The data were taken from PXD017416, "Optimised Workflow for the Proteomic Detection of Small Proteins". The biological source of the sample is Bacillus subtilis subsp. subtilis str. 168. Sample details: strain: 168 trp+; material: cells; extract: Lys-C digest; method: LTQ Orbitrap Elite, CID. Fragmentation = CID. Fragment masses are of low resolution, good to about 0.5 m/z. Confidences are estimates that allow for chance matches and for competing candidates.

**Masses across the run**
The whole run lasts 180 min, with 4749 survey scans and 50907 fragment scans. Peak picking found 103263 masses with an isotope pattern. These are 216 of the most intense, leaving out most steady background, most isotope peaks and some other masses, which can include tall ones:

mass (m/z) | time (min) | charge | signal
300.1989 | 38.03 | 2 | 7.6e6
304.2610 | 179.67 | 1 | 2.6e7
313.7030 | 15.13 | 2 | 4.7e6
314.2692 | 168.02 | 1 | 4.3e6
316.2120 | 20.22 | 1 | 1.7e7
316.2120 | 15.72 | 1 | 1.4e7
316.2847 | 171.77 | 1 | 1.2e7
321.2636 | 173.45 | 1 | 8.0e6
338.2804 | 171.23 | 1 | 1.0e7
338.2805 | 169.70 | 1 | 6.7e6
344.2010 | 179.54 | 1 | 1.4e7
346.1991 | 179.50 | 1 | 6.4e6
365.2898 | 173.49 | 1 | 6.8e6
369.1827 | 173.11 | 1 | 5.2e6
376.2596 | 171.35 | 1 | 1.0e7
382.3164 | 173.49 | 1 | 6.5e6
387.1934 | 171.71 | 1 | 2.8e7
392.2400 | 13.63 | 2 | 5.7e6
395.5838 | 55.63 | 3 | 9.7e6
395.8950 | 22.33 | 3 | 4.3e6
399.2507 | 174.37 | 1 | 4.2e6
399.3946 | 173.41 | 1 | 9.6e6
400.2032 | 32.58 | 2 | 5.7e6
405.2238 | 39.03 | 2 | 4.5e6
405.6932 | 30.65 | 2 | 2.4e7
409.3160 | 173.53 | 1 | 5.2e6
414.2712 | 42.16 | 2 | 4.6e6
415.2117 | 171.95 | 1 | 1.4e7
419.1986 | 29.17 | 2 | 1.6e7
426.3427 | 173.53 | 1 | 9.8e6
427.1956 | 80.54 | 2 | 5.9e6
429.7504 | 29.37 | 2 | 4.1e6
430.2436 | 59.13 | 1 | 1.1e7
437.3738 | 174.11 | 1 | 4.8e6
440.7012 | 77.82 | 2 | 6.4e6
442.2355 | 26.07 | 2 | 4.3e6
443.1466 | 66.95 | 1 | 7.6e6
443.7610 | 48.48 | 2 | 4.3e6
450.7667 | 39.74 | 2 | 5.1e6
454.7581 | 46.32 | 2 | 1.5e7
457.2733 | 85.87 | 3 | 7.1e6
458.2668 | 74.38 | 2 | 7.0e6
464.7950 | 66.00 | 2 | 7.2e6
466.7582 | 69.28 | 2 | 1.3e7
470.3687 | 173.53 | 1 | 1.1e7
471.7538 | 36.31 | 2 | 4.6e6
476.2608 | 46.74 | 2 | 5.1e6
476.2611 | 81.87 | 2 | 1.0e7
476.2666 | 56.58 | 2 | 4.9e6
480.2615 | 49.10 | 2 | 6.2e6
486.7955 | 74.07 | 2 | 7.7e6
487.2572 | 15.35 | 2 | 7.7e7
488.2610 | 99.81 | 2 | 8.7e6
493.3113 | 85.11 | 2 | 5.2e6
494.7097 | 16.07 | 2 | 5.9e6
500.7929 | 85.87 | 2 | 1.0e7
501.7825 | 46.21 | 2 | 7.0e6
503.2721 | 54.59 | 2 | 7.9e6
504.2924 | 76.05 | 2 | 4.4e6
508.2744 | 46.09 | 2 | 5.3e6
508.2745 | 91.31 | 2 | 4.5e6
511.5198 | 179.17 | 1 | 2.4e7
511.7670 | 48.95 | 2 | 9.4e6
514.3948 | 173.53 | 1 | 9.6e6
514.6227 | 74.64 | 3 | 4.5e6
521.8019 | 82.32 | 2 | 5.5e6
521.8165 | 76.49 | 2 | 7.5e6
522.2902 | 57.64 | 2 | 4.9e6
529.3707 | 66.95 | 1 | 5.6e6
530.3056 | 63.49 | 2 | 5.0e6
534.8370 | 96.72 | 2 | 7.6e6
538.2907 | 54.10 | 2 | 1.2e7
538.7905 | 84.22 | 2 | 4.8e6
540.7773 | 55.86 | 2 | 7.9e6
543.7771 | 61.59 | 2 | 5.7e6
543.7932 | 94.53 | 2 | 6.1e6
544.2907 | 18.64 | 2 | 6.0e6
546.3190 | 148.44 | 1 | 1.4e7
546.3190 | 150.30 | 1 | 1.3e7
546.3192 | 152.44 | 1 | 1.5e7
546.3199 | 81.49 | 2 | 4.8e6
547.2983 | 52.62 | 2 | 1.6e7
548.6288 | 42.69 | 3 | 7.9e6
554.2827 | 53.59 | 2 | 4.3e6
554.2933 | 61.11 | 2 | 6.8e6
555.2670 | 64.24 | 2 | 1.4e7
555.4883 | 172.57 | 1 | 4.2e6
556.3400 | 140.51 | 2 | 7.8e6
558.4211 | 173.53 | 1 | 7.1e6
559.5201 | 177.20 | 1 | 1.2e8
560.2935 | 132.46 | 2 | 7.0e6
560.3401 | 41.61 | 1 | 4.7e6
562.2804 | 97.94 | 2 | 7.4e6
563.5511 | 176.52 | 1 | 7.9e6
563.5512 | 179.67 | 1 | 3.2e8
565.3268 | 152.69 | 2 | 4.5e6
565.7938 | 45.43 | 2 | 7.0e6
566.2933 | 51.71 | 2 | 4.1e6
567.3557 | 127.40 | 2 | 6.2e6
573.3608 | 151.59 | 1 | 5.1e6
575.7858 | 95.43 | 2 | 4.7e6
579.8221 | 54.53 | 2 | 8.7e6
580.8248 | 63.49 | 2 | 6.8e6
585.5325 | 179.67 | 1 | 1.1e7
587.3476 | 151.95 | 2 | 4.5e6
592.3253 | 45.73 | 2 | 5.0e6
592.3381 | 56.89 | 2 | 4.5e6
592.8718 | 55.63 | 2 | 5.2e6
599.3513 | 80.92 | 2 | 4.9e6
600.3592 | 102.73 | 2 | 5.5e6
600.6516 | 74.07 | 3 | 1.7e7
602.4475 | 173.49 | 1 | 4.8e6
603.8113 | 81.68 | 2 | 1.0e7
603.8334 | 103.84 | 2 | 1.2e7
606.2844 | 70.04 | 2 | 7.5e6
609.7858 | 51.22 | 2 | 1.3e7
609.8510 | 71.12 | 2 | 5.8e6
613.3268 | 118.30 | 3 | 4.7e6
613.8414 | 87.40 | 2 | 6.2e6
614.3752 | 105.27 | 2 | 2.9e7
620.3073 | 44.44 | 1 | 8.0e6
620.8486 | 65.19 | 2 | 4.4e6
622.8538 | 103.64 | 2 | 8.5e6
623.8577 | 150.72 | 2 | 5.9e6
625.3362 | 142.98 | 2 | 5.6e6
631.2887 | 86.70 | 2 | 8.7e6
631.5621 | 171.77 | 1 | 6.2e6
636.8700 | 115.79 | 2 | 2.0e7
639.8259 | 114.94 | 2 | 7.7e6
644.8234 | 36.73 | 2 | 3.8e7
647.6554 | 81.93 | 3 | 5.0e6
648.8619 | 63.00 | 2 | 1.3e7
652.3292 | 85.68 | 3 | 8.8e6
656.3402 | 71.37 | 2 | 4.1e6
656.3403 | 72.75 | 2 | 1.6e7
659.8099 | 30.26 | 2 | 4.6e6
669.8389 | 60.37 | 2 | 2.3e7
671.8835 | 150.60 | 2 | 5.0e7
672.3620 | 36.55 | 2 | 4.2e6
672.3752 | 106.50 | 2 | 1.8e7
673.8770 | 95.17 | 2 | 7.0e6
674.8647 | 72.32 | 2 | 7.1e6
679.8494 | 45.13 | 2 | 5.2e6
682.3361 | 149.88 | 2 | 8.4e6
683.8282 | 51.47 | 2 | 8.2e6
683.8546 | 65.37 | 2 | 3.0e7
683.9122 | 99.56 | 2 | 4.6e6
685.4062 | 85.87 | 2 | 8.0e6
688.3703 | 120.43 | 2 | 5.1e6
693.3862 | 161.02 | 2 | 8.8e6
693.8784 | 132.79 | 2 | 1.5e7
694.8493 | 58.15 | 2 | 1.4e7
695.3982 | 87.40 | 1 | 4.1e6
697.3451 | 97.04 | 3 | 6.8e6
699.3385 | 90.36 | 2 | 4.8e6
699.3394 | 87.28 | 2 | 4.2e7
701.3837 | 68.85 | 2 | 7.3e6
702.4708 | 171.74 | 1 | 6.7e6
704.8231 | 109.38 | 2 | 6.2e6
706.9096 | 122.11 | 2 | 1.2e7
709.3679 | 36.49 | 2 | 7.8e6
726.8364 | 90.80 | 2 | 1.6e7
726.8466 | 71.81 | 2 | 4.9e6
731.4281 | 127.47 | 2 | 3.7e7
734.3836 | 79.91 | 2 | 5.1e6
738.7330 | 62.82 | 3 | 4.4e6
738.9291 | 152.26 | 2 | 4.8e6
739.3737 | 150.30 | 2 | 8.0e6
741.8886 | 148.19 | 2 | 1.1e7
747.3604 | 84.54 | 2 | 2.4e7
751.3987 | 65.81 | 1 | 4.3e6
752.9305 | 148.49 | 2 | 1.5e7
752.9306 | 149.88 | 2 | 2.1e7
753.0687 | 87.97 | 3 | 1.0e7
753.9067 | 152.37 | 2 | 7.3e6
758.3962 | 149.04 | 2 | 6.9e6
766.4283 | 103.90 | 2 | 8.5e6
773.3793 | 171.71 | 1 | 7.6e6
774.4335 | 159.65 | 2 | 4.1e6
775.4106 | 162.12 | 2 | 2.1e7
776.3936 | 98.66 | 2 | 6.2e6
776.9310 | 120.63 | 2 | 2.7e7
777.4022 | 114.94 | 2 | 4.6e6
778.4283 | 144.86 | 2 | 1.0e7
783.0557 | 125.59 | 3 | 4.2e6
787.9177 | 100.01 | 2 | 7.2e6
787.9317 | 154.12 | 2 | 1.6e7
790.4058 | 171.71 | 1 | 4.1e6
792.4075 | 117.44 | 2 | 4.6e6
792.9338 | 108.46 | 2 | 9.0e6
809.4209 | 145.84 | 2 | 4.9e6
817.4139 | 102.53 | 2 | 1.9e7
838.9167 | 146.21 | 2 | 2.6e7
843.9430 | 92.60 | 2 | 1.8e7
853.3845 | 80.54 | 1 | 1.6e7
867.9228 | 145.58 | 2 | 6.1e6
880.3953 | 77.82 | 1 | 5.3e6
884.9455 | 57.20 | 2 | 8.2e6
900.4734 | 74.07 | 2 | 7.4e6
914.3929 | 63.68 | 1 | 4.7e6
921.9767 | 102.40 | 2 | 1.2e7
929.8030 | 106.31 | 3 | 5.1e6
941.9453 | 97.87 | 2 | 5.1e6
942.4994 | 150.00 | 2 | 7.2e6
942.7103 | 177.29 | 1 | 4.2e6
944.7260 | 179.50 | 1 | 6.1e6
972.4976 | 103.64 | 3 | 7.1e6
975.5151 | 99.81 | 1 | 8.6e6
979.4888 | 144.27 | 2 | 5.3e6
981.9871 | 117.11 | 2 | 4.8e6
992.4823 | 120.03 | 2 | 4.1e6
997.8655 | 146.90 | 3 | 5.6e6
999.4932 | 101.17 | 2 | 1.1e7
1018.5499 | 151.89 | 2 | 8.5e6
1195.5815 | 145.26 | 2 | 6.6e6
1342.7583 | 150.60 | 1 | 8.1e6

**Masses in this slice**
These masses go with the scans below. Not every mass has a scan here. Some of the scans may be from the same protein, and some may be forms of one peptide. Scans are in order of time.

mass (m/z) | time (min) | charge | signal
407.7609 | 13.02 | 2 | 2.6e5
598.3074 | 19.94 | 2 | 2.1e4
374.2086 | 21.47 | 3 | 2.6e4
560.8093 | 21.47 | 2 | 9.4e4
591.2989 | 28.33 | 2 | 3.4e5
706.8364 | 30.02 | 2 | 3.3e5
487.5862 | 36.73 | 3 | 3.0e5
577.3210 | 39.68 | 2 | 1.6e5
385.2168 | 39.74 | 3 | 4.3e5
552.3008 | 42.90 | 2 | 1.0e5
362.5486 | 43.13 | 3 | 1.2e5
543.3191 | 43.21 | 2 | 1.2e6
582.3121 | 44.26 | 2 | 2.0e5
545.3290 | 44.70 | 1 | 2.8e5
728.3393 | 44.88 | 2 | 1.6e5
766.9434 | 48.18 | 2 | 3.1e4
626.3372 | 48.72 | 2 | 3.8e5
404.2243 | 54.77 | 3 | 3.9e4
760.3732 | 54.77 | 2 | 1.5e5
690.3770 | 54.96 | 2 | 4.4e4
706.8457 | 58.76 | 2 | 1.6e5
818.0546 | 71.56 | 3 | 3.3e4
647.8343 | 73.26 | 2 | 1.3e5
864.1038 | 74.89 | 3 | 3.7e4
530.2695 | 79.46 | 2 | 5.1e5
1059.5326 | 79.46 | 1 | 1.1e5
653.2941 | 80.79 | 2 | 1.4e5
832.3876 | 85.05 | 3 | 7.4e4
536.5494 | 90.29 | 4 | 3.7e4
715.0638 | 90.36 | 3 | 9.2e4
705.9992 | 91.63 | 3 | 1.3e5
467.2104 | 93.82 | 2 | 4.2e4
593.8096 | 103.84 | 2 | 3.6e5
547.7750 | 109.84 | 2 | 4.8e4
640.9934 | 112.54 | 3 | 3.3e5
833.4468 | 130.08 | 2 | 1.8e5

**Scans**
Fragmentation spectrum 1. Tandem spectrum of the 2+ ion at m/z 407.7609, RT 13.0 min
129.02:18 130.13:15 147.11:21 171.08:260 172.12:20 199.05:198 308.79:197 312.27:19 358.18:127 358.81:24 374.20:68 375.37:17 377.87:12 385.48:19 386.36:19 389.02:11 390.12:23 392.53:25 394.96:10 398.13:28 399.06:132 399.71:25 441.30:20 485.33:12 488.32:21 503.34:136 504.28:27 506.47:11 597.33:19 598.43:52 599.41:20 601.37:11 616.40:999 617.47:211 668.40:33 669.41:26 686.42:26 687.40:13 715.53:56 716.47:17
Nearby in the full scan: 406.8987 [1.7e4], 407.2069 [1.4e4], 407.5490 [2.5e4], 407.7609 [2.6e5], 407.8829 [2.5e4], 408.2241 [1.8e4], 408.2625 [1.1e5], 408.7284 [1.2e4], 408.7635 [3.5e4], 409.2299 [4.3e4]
What it could be:
#1 VVLERAK (99%)
Assigned peaks: 147.11 = y1 | 374.20 = y3 | 503.34 = y4 | 616.40 = y5 | 308.79 = y5++ | 715.53 = y6 | 358.18 = y6++ | 199.05 = b2 | 441.30 = b4 | 668.40 = b6 | 598.43 = y5-H2O | 171.08 = a2 | 399.06 = p-H2O++ | 375.37 = y3 iso1 | 504.28 = y4 iso1 | 617.47 = y5 iso1 | 716.47 = y6 iso1

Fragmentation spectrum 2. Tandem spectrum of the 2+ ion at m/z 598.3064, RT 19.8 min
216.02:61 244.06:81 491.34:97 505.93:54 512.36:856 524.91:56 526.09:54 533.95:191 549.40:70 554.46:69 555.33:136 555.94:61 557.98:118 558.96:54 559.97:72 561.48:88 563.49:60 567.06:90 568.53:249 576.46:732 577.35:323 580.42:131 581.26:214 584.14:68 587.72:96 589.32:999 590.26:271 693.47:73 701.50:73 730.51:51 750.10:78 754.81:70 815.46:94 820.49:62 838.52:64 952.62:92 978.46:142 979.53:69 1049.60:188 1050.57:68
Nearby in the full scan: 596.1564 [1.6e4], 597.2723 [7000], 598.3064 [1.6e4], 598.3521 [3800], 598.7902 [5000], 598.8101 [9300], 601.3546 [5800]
What it could be:
#1 (+57.02)-DANTSRIYAK (80%)
#2 D(+57.02)ANTSRIYAK (10%)
Assigned peaks for the leading candidate: 838.52 = y7 | 952.62 = y8 | 512.36 = y9++ | 244.06 = b2 | 815.46 = b7 | 978.46 = b8 | 1049.60 = b9 | 820.49 = y7-H2O | 216.02 = a2 | 589.32 = p-H2O++ | 979.53 = b8 iso1 | 1050.57 = b9 iso1

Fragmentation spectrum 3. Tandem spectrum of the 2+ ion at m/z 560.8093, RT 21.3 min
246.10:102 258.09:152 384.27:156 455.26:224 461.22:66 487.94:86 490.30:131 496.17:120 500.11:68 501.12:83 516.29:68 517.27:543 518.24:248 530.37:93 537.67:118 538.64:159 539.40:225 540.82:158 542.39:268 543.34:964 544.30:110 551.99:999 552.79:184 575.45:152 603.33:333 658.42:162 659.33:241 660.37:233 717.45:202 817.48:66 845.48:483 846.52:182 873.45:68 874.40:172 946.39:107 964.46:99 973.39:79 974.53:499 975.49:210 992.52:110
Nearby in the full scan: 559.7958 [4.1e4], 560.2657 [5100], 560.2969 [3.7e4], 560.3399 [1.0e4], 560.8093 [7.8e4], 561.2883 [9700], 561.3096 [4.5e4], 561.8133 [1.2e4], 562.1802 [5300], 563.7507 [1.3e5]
What it could be:
#1 RLGYIGGQEK (99%)
Assigned peaks: 461.22 = y4 | 518.24 = y5 | 964.46 = y9 | 490.30 = b4 | 603.33 = b5 | 717.45 = b7 | 845.48 = b8 | 974.53 = b9 | 487.94 = b9++ | 258.09 = y2-H2O | 817.48 = a8 | 551.99 = p-H2O++ | 846.52 = b8 iso1 | 975.49 = b9 iso1

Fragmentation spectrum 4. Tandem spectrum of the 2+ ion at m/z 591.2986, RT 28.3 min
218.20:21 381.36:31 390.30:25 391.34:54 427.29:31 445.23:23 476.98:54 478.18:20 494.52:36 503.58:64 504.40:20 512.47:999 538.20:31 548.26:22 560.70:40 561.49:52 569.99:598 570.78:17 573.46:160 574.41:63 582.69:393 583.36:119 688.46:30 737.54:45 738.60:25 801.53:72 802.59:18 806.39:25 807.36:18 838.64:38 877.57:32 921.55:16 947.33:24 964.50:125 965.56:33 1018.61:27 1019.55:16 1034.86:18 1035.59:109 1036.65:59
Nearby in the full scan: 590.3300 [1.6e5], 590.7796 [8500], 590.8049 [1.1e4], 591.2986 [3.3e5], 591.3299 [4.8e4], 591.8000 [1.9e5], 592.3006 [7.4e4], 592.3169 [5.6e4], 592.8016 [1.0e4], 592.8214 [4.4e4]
What it could be:
#1 (+43.01)-DANTSRIYAK (90%)
Assigned peaks: 218.20 = y2 | 381.36 = y3 | 494.52 = y4 | 737.54 = y6 | 838.64 = y7 | 476.98 = y8++ | 512.47 = y9++ | 445.23 = b4 | 688.46 = b6 | 801.53 = b7 | 964.50 = b8 | 1035.59 = b9 | 427.29 = b4-H2O | 1018.61 = b9-NH3 | 582.69 = p-H2O++ | 738.60 = y6 iso1 | 802.59 = b7 iso1 | 965.56 = b8 iso1 | 1019.55 = b9-NH3 iso1 | 1036.65 = b9 iso1

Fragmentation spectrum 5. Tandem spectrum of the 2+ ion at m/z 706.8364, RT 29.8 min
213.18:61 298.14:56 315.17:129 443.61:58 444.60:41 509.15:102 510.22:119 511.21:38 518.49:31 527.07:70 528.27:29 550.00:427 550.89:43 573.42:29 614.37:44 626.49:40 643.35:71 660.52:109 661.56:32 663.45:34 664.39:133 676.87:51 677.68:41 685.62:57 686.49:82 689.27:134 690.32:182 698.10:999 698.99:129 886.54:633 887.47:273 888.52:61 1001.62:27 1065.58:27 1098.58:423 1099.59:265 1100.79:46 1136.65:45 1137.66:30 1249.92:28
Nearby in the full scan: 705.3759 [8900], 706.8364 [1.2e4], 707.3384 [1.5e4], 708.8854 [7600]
What it could be:
#1 QGEPDPESNQALK (99%)
Assigned peaks: 573.42 = y5 | 660.52 = y6 | 886.54 = y8 | 1001.62 = y9 | 1098.58 = y10 | 550.00 = y10++ | 614.37 = y11++ | 315.17 = b3 | 643.35 = y6-NH3 | 298.14 = b3-NH3 | 509.15 = b5-H2O | 510.22 = b5-NH3 | 1065.58 = b10-NH3 | 698.10 = p-H2O++ | 511.21 = b5-NH3 iso1 | 661.56 = y6 iso1 | 887.47 = y8 iso1 | 1099.59 = y10 iso1

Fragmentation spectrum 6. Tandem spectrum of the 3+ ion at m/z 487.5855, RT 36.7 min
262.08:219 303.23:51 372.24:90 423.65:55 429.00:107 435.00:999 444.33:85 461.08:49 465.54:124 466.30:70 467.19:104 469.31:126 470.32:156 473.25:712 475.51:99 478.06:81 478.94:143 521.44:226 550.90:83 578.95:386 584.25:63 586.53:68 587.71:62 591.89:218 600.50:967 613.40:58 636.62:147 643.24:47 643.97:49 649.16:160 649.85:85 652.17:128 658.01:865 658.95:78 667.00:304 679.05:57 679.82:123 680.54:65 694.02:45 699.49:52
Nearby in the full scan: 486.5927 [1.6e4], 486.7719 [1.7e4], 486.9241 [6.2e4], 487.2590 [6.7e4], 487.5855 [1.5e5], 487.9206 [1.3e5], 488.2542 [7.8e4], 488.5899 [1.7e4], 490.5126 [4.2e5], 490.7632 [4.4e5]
What it could be: not identified

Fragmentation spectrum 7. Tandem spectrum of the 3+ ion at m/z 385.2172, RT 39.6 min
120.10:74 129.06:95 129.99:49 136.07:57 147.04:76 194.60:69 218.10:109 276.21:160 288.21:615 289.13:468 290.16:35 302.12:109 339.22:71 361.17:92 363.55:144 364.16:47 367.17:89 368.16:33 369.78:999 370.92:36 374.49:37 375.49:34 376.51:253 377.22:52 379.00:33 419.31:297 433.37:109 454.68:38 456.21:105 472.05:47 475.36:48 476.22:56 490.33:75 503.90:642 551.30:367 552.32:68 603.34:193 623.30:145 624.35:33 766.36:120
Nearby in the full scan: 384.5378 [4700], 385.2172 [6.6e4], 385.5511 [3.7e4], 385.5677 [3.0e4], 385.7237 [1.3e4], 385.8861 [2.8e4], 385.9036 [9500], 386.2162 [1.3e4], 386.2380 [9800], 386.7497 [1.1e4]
What it could be:
#1 FGREIYVAAK (99%)
Assigned peaks: 147.04 = y1 | 218.10 = y2 | 289.13 = y3 | 194.60 = y4++ | 551.30 = y5 | 276.21 = y5++ | 475.36 = y8++ | 503.90 = y9++ | 361.17 = b3 | 490.33 = b4 | 603.34 = b5 | 302.12 = b5++ | 766.36 = b6 | 433.37 = b7++ | 129.06 = y1-H2O | 136.07 = Y immonium | 552.32 = y5 iso1

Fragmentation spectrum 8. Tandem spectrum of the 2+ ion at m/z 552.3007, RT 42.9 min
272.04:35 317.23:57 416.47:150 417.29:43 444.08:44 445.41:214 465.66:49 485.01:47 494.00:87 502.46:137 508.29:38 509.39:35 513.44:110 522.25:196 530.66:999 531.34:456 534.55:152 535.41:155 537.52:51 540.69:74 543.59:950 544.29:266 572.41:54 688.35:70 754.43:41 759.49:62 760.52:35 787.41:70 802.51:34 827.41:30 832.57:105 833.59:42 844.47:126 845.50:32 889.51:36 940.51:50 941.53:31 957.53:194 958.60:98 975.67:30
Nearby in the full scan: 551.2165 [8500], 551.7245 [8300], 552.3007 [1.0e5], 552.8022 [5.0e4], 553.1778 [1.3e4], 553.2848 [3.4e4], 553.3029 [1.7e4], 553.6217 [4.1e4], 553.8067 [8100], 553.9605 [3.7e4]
What it could be:
#1 (+43.01)-GNGPYRVGLK (90%)
Assigned peaks: 317.23 = y3 | 572.41 = y5 | 832.57 = y7 | 889.51 = y8 | 445.41 = y8++ | 502.46 = y9++ | 272.04 = b3 | 688.35 = b6 | 787.41 = b7 | 844.47 = b8 | 957.53 = b9 | 827.41 = b8-NH3 | 940.51 = b9-NH3 | 759.49 = a7 | 543.59 = p-H2O++ | 833.59 = y7 iso1 | 845.50 = b8 iso1 | 941.53 = b9-NH3 iso1 | 958.60 = b9 iso1

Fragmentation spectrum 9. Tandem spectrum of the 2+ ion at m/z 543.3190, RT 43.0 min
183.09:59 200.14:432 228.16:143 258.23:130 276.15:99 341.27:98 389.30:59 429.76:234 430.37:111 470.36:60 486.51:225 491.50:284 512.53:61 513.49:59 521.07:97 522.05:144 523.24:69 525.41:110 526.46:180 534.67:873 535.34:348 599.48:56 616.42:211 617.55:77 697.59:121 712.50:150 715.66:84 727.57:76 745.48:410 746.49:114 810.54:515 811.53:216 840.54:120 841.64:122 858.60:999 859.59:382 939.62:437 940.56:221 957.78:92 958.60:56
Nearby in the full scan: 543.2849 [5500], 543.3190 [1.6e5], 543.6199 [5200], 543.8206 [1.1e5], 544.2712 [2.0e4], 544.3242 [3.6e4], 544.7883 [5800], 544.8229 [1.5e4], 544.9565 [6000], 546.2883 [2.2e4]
What it could be:
#1 NIIERAIEK (99%)
Assigned peaks: 276.15 = y2 | 389.30 = y3 | 616.42 = y5 | 745.48 = y6 | 858.60 = y7 | 429.76 = y7++ | 486.51 = y8++ | 228.16 = b2 | 341.27 = b3 | 470.36 = b4 | 697.59 = b6 | 810.54 = b7 | 939.62 = b8 | 258.23 = y2-H2O | 599.48 = y5-NH3 | 727.57 = y6-H2O | 840.54 = y7-H2O | 200.14 = a2 | 534.67 = p-H2O++ | 617.55 = y5 iso1 | 746.49 = y6 iso1 | 811.53 = b7 iso1 | 859.59 = y7 iso1 | 940.56 = b8 iso1

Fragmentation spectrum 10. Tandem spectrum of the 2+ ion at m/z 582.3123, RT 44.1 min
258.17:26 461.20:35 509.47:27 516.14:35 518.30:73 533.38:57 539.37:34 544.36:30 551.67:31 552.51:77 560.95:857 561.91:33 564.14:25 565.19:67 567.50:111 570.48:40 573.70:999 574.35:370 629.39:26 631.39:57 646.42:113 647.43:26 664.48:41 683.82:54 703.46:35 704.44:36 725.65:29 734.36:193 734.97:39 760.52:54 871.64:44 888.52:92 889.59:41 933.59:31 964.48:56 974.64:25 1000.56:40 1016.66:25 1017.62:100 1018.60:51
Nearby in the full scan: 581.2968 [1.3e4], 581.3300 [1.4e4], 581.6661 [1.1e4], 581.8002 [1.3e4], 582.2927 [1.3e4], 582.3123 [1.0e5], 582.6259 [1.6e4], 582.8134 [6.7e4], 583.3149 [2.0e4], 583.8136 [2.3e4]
Against scan 3, the neutral mass is about 43.01 Da heavier. Recurring here: scan 3's y4, y5 and y9. Moved by the same mass: that scan's b4 to 533.38, b5 to 646.42, b7 to 760.52, b8 to 888.52, b9 to 1017.62.
What it could be:
#1 (+43.01)-RLGYIGGQEK (85%)
Assigned peaks: 461.20 = y4 | 518.30 = y5 | 631.39 = y6 | 964.48 = y9 | 533.38 = b4 | 646.42 = b5 | 703.46 = b6 | 760.52 = b7 | 888.52 = b8 | 1017.62 = b9 | 258.17 = y2-H2O | 629.39 = b5-NH3 | 1000.56 = b9-NH3 | 573.70 = p-H2O++ | 647.43 = b5 iso1 | 889.59 = b8 iso1 | 1018.60 = b9 iso1

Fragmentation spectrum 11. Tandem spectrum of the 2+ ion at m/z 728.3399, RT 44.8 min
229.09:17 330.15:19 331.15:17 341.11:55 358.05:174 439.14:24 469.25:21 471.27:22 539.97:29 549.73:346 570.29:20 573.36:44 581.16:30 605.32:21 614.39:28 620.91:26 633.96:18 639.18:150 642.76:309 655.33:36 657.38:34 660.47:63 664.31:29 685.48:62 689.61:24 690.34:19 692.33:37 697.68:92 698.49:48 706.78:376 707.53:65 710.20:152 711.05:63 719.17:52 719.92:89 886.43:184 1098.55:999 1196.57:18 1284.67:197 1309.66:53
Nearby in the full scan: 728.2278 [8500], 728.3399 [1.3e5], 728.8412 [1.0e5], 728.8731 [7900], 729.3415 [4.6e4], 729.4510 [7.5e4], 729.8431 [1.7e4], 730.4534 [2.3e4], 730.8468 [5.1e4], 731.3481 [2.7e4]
Against scan 5, the neutral mass is about 43.01 Da heavier. Shared peaks include scan 5's y5, y6, y8, y10, y10++ and y11++. Shifted by that mass: that scan's b3 to 358.05.
What it could be:
#1 (+43.01)-QGEPDPESNQALK (80%)
Assigned peaks: 573.36 = y5 | 660.47 = y6 | 886.43 = y8 | 1098.55 = y10 | 549.73 = y10++ | 614.39 = y11++ | 1284.67 = y12 | 642.76 = y12++ | 229.09 = b2 | 358.05 = b3 | 570.29 = b5 | 1196.57 = b11 | 1309.66 = b12 | 605.32 = y11-H2O++ | 341.11 = b3-NH3 | 330.15 = a3 | 639.18 = a6

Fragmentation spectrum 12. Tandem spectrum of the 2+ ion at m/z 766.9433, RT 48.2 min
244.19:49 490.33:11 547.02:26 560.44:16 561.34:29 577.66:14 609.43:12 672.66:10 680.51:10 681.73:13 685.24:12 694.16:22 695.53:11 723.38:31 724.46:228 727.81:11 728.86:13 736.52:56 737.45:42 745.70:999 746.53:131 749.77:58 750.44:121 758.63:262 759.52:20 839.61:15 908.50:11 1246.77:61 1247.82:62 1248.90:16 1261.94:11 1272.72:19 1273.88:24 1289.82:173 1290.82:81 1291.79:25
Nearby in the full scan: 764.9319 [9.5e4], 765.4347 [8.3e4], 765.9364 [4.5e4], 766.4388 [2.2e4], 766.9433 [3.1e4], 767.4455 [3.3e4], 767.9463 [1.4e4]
What it could be:
#1 (+43.01)-VVLERAKTYSVPK (35%)
Assigned peaks: 244.19 = y2 | 839.61 = b7 | 1289.82 = b11 | 1273.88 = y11-H2O | 1290.82 = b11 iso1

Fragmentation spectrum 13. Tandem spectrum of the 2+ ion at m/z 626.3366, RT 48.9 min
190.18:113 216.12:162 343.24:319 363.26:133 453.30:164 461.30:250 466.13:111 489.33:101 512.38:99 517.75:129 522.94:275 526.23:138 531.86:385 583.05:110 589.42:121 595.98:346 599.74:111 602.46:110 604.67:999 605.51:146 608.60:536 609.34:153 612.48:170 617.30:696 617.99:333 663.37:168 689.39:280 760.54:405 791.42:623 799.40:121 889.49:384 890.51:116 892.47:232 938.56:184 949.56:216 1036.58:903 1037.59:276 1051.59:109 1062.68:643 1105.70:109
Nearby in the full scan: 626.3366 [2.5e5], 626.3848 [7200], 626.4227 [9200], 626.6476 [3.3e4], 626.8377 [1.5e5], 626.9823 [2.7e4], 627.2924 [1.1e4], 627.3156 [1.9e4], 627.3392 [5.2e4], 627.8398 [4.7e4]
What it could be:
#1 SKFEASIDNLK (90%)
Assigned peaks: 489.33 = y4 | 602.46 = y5 | 689.39 = y6 | 760.54 = y7 | 889.49 = y8 | 1036.58 = y9 | 583.05 = y10++ | 216.12 = b2 | 363.26 = b3 | 1105.70 = b10 | 617.30 = p-H2O++ | 890.51 = y8 iso1 | 1037.59 = y9 iso1

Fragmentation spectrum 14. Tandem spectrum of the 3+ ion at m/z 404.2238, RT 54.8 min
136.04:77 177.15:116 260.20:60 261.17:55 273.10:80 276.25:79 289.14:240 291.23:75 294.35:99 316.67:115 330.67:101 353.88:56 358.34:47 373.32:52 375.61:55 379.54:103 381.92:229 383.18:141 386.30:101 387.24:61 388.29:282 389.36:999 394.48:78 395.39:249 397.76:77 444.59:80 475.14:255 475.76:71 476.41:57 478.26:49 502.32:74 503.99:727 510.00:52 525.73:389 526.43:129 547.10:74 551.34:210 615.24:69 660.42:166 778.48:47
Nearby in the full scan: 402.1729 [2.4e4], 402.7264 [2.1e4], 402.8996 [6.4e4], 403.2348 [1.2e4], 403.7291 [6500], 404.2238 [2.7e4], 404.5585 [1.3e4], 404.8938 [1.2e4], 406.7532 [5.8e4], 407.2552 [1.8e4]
Against scan 7, this peptide measures about 57.02 Da heavier. Recurring here: that scan's y3, y5, y5++, y8++ and y9++. Shifted by that mass, divided by the ion's charge: scan 7's b4 to 547.10, b5 to 660.42, b5++ to 330.67.
What it could be:
#1 (+57.02)-FGREIYVAAK (80%)
Assigned peaks: 289.14 = y3 | 388.29 = y4 | 551.34 = y5 | 276.25 = y5++ | 475.14 = y8++ | 503.99 = y9++ | 547.10 = b4 | 660.42 = b5 | 330.67 = b5++ | 177.15 = a1 | 136.04 = Y immonium

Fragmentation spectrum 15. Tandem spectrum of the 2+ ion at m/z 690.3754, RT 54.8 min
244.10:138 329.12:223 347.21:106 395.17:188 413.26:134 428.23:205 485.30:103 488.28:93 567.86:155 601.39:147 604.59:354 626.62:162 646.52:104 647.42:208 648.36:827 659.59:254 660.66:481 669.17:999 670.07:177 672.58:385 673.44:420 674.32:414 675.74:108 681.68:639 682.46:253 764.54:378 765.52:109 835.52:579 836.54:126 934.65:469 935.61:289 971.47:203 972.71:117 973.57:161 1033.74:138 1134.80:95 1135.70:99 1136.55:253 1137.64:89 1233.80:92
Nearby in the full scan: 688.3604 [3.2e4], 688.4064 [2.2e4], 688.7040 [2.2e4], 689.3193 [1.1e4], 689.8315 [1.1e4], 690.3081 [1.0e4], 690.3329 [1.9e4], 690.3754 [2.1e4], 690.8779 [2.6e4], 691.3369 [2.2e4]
What it could be:
#1 NMTVVAYIRNAK (99%)
Assigned peaks: 488.28 = y4 | 601.39 = y5 | 764.54 = y6 | 835.52 = y7 | 934.65 = y8 | 1033.74 = y9 | 1134.80 = y10 | 567.86 = y10++ | 347.21 = b3 | 1233.80 = b11 | 329.12 = b3-H2O | 428.23 = b4-H2O | 681.68 = p-H2O++ | 765.52 = y6 iso1 | 836.54 = y7 iso1 | 935.61 = y8 iso1

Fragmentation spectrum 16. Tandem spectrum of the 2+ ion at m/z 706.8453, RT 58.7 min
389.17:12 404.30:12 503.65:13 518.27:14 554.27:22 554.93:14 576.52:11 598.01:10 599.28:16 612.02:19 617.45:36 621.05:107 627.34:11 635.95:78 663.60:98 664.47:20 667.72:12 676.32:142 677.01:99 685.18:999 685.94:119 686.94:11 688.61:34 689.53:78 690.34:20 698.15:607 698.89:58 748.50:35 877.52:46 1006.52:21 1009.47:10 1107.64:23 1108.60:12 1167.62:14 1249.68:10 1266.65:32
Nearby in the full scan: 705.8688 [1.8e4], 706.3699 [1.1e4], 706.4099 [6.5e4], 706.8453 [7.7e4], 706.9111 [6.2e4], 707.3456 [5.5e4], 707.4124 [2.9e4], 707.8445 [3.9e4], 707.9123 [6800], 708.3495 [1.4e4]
What it could be:
#1 (+43.01)-VYTEEMGRTGVK (85%)
Assigned peaks: 404.30 = y4 | 617.45 = y6 | 748.50 = y7 | 877.52 = y8 | 1006.52 = y9 | 1107.64 = y10 | 554.27 = y10++ | 635.95 = y11++ | 1009.47 = b8 | 1167.62 = b10 | 1266.65 = b11 | 518.27 = b4-H2O | 698.15 = p-H2O++ | 1108.60 = y10 iso1

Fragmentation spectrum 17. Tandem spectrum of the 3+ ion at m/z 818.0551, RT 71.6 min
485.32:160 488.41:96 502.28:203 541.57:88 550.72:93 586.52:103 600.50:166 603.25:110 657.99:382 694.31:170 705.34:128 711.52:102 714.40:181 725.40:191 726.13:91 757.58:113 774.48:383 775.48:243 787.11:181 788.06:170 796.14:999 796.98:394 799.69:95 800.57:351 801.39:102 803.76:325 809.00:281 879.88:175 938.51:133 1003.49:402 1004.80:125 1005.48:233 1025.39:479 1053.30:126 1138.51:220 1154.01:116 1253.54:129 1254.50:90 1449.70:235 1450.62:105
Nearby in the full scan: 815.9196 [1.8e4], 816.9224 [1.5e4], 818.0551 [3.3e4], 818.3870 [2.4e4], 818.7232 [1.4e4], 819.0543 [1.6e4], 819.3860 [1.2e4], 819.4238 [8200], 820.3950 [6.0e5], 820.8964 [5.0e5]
What it could be:
#1 RISKPEEYPVDLSEDC(+57.02)WSNK (99%)
Assigned peaks: 694.31 = y5 | 938.51 = y7 | 1025.39 = y8 | 1138.51 = y9 | 1253.54 = y10 | 1449.70 = y12 | 725.40 = y12++ | 485.32 = b4 | 711.52 = b6 | 1003.49 = b8 | 502.28 = b8++ | 550.72 = b9++ | 600.50 = b10++ | 657.99 = b11++ | 714.40 = b12++ | 879.88 = b15++ | 1053.30 = b17++ | 1154.01 = b19++ | 1254.50 = y10 iso1 | 1450.62 = y12 iso1

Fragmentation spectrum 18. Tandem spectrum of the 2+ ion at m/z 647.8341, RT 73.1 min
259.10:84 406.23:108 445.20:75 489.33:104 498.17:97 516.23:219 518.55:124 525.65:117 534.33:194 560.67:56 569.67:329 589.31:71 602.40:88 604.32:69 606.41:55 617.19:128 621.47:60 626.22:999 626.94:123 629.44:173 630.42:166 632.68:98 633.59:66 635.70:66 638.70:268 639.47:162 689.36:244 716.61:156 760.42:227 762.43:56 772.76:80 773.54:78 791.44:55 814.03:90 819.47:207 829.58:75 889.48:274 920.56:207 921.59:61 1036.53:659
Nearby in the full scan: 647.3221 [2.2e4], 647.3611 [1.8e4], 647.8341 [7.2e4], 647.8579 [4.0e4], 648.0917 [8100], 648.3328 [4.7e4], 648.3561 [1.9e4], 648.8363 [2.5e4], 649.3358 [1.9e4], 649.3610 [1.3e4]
Compared with scan 13, the neutral mass is about 43.00 Da heavier. Shared peaks include that scan's y4, y5, y6, y7, y8 and y9. Moved by the same mass, divided by the ion's charge: scan 13's b2 to 259.10, b3 to 406.23, y10++ to 604.32.
What it could be:
#1 SK(+43.01)FEASIDNLK (80%)
#2 (+43.01)-SKFEASIDNLK (5%)
Assigned peaks for the leading candidate: 489.33 = y4 | 602.40 = y5 | 689.36 = y6 | 760.42 = y7 | 889.48 = y8 | 445.20 = y8++ | 1036.53 = y9 | 604.32 = y10++ | 259.10 = b2 | 406.23 = b3 | 606.41 = b5 | 589.31 = b5-NH3 | 638.70 = p-H2O++

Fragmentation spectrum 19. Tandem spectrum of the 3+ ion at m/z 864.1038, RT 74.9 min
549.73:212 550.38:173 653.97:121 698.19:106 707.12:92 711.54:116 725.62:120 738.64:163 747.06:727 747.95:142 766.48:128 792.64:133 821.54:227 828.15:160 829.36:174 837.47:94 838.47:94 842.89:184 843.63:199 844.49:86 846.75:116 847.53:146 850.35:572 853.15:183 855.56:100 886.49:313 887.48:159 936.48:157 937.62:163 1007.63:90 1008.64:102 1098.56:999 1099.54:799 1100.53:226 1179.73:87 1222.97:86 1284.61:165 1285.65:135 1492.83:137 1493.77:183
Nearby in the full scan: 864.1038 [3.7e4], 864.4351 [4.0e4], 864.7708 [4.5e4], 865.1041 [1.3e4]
What it could be:
#1 FGREIYVAAK(+43.01)QGEPDPESNQALK (40%)
Assigned peaks: 886.49 = y8 | 1098.56 = y10 | 1284.61 = y12 | 707.12 = y13++ | 792.64 = y14++ | 828.15 = y15++ | 766.48 = b6 | 936.48 = b8 | 1007.63 = b9 | 653.97 = b11++ | 1492.83 = b13 | 747.06 = b13++ | 853.15 = b15++ | 711.54 = b19+++ | 1222.97 = b22++ | 847.53 = b7-H2O | 837.47 = a7 | 887.48 = y8 iso1 | 1099.54 = y10 iso1 | 1285.65 = y12 iso1

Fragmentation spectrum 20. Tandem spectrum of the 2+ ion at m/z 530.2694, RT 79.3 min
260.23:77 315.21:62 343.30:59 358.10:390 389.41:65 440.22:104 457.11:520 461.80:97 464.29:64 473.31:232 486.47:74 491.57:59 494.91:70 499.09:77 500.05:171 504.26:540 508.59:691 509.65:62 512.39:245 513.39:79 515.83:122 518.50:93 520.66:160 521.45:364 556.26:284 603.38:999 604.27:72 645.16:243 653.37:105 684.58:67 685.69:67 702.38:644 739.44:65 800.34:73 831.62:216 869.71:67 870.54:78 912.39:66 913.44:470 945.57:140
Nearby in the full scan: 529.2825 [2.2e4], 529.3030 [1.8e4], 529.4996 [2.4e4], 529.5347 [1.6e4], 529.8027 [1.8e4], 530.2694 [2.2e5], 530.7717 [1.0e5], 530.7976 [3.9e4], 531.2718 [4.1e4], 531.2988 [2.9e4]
What it could be:
#1 NENVDVELK (85%)
#2 NENVVDELK (10%)
Assigned peaks for the leading candidate: 260.23 = y2 | 389.41 = y3 | 603.38 = y5 | 702.38 = y6 | 945.57 = y8 | 473.31 = y8++ | 358.10 = b3 | 457.11 = b4 | 800.34 = b7 | 913.44 = b8 | 464.29 = y8-H2O++ | 440.22 = b4-NH3 | 653.37 = b6-H2O | 521.45 = p-H2O++ | 604.27 = y5 iso1

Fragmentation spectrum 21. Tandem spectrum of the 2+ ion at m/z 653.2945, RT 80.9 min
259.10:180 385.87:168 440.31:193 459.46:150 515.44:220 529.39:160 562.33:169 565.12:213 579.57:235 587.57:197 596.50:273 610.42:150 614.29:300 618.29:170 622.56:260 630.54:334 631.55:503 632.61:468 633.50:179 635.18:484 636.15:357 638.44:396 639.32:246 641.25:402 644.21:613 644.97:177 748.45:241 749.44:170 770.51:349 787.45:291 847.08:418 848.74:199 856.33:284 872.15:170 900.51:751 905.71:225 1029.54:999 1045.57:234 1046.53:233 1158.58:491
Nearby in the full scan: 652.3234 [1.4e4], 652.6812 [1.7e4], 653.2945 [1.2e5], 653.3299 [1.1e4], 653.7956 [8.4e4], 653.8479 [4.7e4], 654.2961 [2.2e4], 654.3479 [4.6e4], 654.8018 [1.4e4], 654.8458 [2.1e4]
What it could be:
#1 (+43.01)-SRIEEELEEE (70%)
Assigned peaks: 529.39 = b4 | 787.45 = b6 | 900.51 = b7 | 1029.54 = b8 | 515.44 = b8++ | 1158.58 = b9 | 259.10 = a2 or y2-H2O | 644.21 = p-H2O++

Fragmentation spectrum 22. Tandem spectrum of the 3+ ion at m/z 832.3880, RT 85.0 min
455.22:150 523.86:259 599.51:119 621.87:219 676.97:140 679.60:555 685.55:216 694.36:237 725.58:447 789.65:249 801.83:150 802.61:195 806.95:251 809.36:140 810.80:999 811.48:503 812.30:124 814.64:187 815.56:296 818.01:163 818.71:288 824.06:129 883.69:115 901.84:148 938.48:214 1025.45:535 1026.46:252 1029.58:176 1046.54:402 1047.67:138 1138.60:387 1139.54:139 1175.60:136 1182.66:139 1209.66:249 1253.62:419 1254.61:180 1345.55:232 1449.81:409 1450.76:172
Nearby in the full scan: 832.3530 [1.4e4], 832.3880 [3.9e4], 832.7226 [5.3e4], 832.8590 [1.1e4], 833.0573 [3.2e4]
What it could be:
#1 (+43.01)-RISKPEEYPVDLSEDC(+57.02)WSNK (20%)
#2 RISK(+43.01)PEEYPVDLSEDC(+57.02)WSNK (10%)
Assigned peaks for the leading candidate: 694.36 = y5 | 809.36 = y6 | 938.48 = y7 | 1025.45 = y8 | 1138.60 = y9 | 1253.62 = y10 | 676.97 = y11++ | 1449.81 = y12 | 725.58 = y12++ | 806.95 = y13++ | 883.69 = b7 | 1046.54 = b8 | 523.86 = b8++ | 621.87 = b10++ | 679.60 = b11++ | 901.84 = b15++ | 1029.58 = b8-NH3 | 1026.46 = y8 iso1 | 1047.67 = b8 iso1 | 1139.54 = y9 iso1 | 1254.61 = y10 iso1 | 1450.76 = y12 iso1

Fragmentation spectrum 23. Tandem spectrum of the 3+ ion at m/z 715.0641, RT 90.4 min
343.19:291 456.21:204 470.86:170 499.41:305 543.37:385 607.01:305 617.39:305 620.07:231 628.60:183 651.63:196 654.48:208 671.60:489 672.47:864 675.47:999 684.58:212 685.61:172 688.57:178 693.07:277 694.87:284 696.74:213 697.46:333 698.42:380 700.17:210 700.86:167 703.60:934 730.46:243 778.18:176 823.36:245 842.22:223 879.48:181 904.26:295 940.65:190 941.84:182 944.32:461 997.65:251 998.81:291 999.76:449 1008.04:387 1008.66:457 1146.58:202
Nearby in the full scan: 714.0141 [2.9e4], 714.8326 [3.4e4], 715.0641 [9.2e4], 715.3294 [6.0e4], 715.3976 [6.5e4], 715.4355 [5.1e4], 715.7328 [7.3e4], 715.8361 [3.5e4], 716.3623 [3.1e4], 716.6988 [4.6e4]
What it could be:
#1 KQELEFELEGPIISNRLK (99%)
Assigned peaks: 617.39 = y5 | 730.46 = y6 | 940.65 = y8 | 470.86 = y8++ | 997.65 = y9 | 499.41 = y9++ | 823.36 = y14++ | 879.48 = y15++ | 944.32 = y16++ | 1008.04 = y17++ | 672.47 = y17+++ | 1146.58 = b9 | 698.42 = b12-H2O++

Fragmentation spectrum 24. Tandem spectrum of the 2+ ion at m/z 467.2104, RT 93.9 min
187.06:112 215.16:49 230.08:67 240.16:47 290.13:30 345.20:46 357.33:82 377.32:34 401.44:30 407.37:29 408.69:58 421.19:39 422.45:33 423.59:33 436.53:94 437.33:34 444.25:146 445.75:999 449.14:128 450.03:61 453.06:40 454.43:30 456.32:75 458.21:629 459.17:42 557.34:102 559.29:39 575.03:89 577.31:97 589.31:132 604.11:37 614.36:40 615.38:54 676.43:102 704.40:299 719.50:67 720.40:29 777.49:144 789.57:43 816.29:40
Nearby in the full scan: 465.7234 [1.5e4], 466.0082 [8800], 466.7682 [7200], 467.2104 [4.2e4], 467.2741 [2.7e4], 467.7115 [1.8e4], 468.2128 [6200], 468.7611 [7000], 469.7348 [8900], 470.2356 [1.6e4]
What it could be:
#1 (+43.01)-WDMKDPV (85%)
Assigned peaks: 215.16 = y2 | 589.31 = y5 | 704.40 = y6 | 230.08 = b1 | 345.20 = b2 | 604.11 = b4 | 816.29 = b6

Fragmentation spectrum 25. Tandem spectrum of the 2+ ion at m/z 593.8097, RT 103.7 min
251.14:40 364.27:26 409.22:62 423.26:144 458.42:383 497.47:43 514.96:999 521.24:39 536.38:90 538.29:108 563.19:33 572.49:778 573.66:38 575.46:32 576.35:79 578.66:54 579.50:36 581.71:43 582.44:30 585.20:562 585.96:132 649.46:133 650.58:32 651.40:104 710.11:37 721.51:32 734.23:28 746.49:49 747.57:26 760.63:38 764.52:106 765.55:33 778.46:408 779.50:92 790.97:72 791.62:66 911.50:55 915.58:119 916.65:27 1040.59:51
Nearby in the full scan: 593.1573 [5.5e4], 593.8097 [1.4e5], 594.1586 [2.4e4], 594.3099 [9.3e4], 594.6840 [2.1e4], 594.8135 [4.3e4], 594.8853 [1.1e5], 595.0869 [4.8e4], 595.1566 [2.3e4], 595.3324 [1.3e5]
What it could be:
#1 (+43.01)-DLHELIFEK (75%)
Assigned peaks: 423.26 = y3 | 536.38 = y4 | 649.46 = y5 | 778.46 = y6 | 915.58 = y7 | 458.42 = y7++ | 514.96 = y8++ | 409.22 = b3 | 538.29 = b4 | 651.40 = b5 | 764.52 = b6 | 911.50 = b7 | 1040.59 = b8 | 760.63 = y6-H2O | 746.49 = b6-H2O | 585.20 = p-H2O++ | 650.58 = y5 iso1 | 747.57 = b6-H2O iso1 | 765.55 = b6 iso1 | 779.50 = y6 iso1 | 916.65 = y7 iso1

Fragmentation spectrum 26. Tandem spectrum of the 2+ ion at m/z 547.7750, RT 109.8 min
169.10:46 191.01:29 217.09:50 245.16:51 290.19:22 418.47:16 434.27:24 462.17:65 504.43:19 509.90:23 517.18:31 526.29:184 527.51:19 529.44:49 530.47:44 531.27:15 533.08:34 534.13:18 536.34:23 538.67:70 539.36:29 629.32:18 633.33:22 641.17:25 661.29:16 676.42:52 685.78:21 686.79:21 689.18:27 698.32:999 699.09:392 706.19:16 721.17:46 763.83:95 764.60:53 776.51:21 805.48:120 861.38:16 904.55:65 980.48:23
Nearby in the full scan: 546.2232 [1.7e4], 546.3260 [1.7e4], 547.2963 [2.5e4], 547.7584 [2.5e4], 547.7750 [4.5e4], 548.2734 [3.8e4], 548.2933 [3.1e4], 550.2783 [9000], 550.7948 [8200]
What it could be:
#1 (+43.01)-FVEDVDLSK (40%)
Assigned peaks: 462.17 = y4 | 676.42 = y6 | 805.48 = y7 | 904.55 = y8 | 191.01 = b1 | 290.19 = b2 | 633.33 = b5 | 861.38 = b7 | 217.09 = y2-NH3

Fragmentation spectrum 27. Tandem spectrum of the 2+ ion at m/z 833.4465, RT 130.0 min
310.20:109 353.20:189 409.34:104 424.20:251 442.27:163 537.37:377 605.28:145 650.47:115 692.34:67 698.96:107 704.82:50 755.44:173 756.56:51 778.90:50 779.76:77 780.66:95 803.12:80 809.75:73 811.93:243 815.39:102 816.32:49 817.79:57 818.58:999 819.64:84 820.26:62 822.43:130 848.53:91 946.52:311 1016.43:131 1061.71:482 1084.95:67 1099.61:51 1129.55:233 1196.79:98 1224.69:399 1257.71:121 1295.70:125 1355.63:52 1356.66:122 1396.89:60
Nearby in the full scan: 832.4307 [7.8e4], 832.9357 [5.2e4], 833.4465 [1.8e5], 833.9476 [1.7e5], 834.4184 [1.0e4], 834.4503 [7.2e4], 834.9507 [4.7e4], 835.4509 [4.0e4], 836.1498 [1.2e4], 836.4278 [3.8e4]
What it could be:
#1 (+43.01)-LITAYDQPALGAVYK (85%)
Assigned peaks: 310.20 = y2 | 409.34 = y3 | 537.37 = y5 | 650.47 = y6 | 818.58 = y8 | 946.52 = y9 | 1061.71 = y10 | 1224.69 = y11 | 1295.70 = y12 | 1396.89 = y13 | 698.96 = y13++ | 755.44 = y14++ | 442.27 = b4 | 605.28 = b5 | 848.53 = b7 | 1016.43 = b9 | 1129.55 = b10 | 1257.71 = b12 | 1356.66 = b13 | 353.20 = b3-H2O | 424.20 = b4-H2O | 692.34 = a6 | 819.64 = y8 iso1

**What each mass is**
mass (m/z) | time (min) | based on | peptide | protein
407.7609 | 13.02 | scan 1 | VVLERAK | yeeI
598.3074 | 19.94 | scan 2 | (+57.02)-DANTSRIYAK (site uncertain) | yeeI
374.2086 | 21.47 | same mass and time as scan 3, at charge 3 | RLGYIGGQEK | melR
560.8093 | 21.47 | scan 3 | RLGYIGGQEK | melR
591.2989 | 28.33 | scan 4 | (+43.01)-DANTSRIYAK | yeeI
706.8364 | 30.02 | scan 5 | QGEPDPESNQALK | yeeI
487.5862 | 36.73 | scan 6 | unknown | -
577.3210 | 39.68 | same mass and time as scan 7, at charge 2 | FGREIYVAAK | yeeI
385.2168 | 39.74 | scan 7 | FGREIYVAAK | yeeI
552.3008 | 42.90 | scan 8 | (+43.01)-GNGPYRVGLK | yojF
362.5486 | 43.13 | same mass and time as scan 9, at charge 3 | NIIERAIEK | yeeI
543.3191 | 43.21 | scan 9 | NIIERAIEK | yeeI
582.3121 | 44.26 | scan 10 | (+43.01)-RLGYIGGQEK | melR
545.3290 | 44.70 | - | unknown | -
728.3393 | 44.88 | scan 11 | (+43.01)-QGEPDPESNQALK (uncertain) | yeeI, if the peptide is right
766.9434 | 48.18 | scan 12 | (+43.01)-VVLERAKTYSVPK (only a guess) | yeeI, if the peptide is right
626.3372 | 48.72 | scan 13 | SKFEASIDNLK | yslB
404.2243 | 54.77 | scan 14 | (+57.02)-FGREIYVAAK (uncertain) | yeeI, if the peptide is right
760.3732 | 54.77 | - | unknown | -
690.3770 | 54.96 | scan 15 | NMTVVAYIRNAK | yojF
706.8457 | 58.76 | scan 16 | (+43.01)-VYTEEMGRTGVK | melR
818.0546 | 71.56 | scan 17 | RISKPEEYPVDLSEDC(+57.02)WSNK | pncB
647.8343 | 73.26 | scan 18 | SK(+43.01)FEASIDNLK (site uncertain) | yslB
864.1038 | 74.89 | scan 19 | FGREIYVAAK(+43.01)QGEPDPESNQALK (only a guess) | yeeI, if the peptide is right
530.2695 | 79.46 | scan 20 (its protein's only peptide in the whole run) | NENVDVELK | Uncharacterized protein (A0A1J0AKZ1) (rests on one peptide)
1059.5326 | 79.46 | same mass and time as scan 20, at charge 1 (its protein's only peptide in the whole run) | NENVDVELK | Uncharacterized protein (A0A1J0AKZ1) (rests on one peptide)
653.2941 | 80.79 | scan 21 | (+43.01)-SRIEEELEEE (uncertain) | pncB, if the peptide is right
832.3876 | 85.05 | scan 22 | (+43.01)-RISKPEEYPVDLSEDC(+57.02)WSNK (only a guess) | pncB, if the peptide is right
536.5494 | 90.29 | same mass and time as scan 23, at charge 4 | KQELEFELEGPIISNRLK | yslB
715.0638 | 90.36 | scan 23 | KQELEFELEGPIISNRLK | yslB
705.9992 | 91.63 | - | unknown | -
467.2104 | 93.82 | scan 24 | (+43.01)-WDMKDPV | yslB
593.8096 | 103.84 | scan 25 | (+43.01)-DLHELIFEK (uncertain) | pncB, if the peptide is right
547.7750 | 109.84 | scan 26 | (+43.01)-FVEDVDLSK (only a guess) | opuAA, if the peptide is right
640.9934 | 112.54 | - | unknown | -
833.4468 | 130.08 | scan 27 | (+43.01)-LITAYDQPALGAVYK | pncB

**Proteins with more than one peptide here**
- Scans 1, 2, 4, 5, 7 and 9: 5 peptides of Probable transcriptional regulatory protein YeeI (yeeI, O31509). These scans cover residues 16-55 and 62-70 of its 239 residues. Scans 11, 12, 14 and 19 may belong here too.
- Scans 3, 10 and 16: 2 peptides of HTH-type transcriptional repressor MelR (melR, O34829). These scans cover residues 180-189 and 298-309 of its 344 residues.
- Scans 8 and 15: 2 peptides of Uncharacterized protein YojF (yojF, O31858). These scans cover residues 40-51 and 61-70 of its 116 residues.
- Scans 13, 18, 23 and 24: 3 peptides of Uncharacterized protein YslB (yslB, P42955). These scans cover residues 3-13, 80-97 and 142-148 of its 148 residues.
- Scans 17 and 27: 2 peptides of Nicotinate phosphoribosyltransferase (pncB, O32090). These scans cover residues 320-334 and 453-472 of its 490 residues. Scans 21, 22 and 25 may belong here too.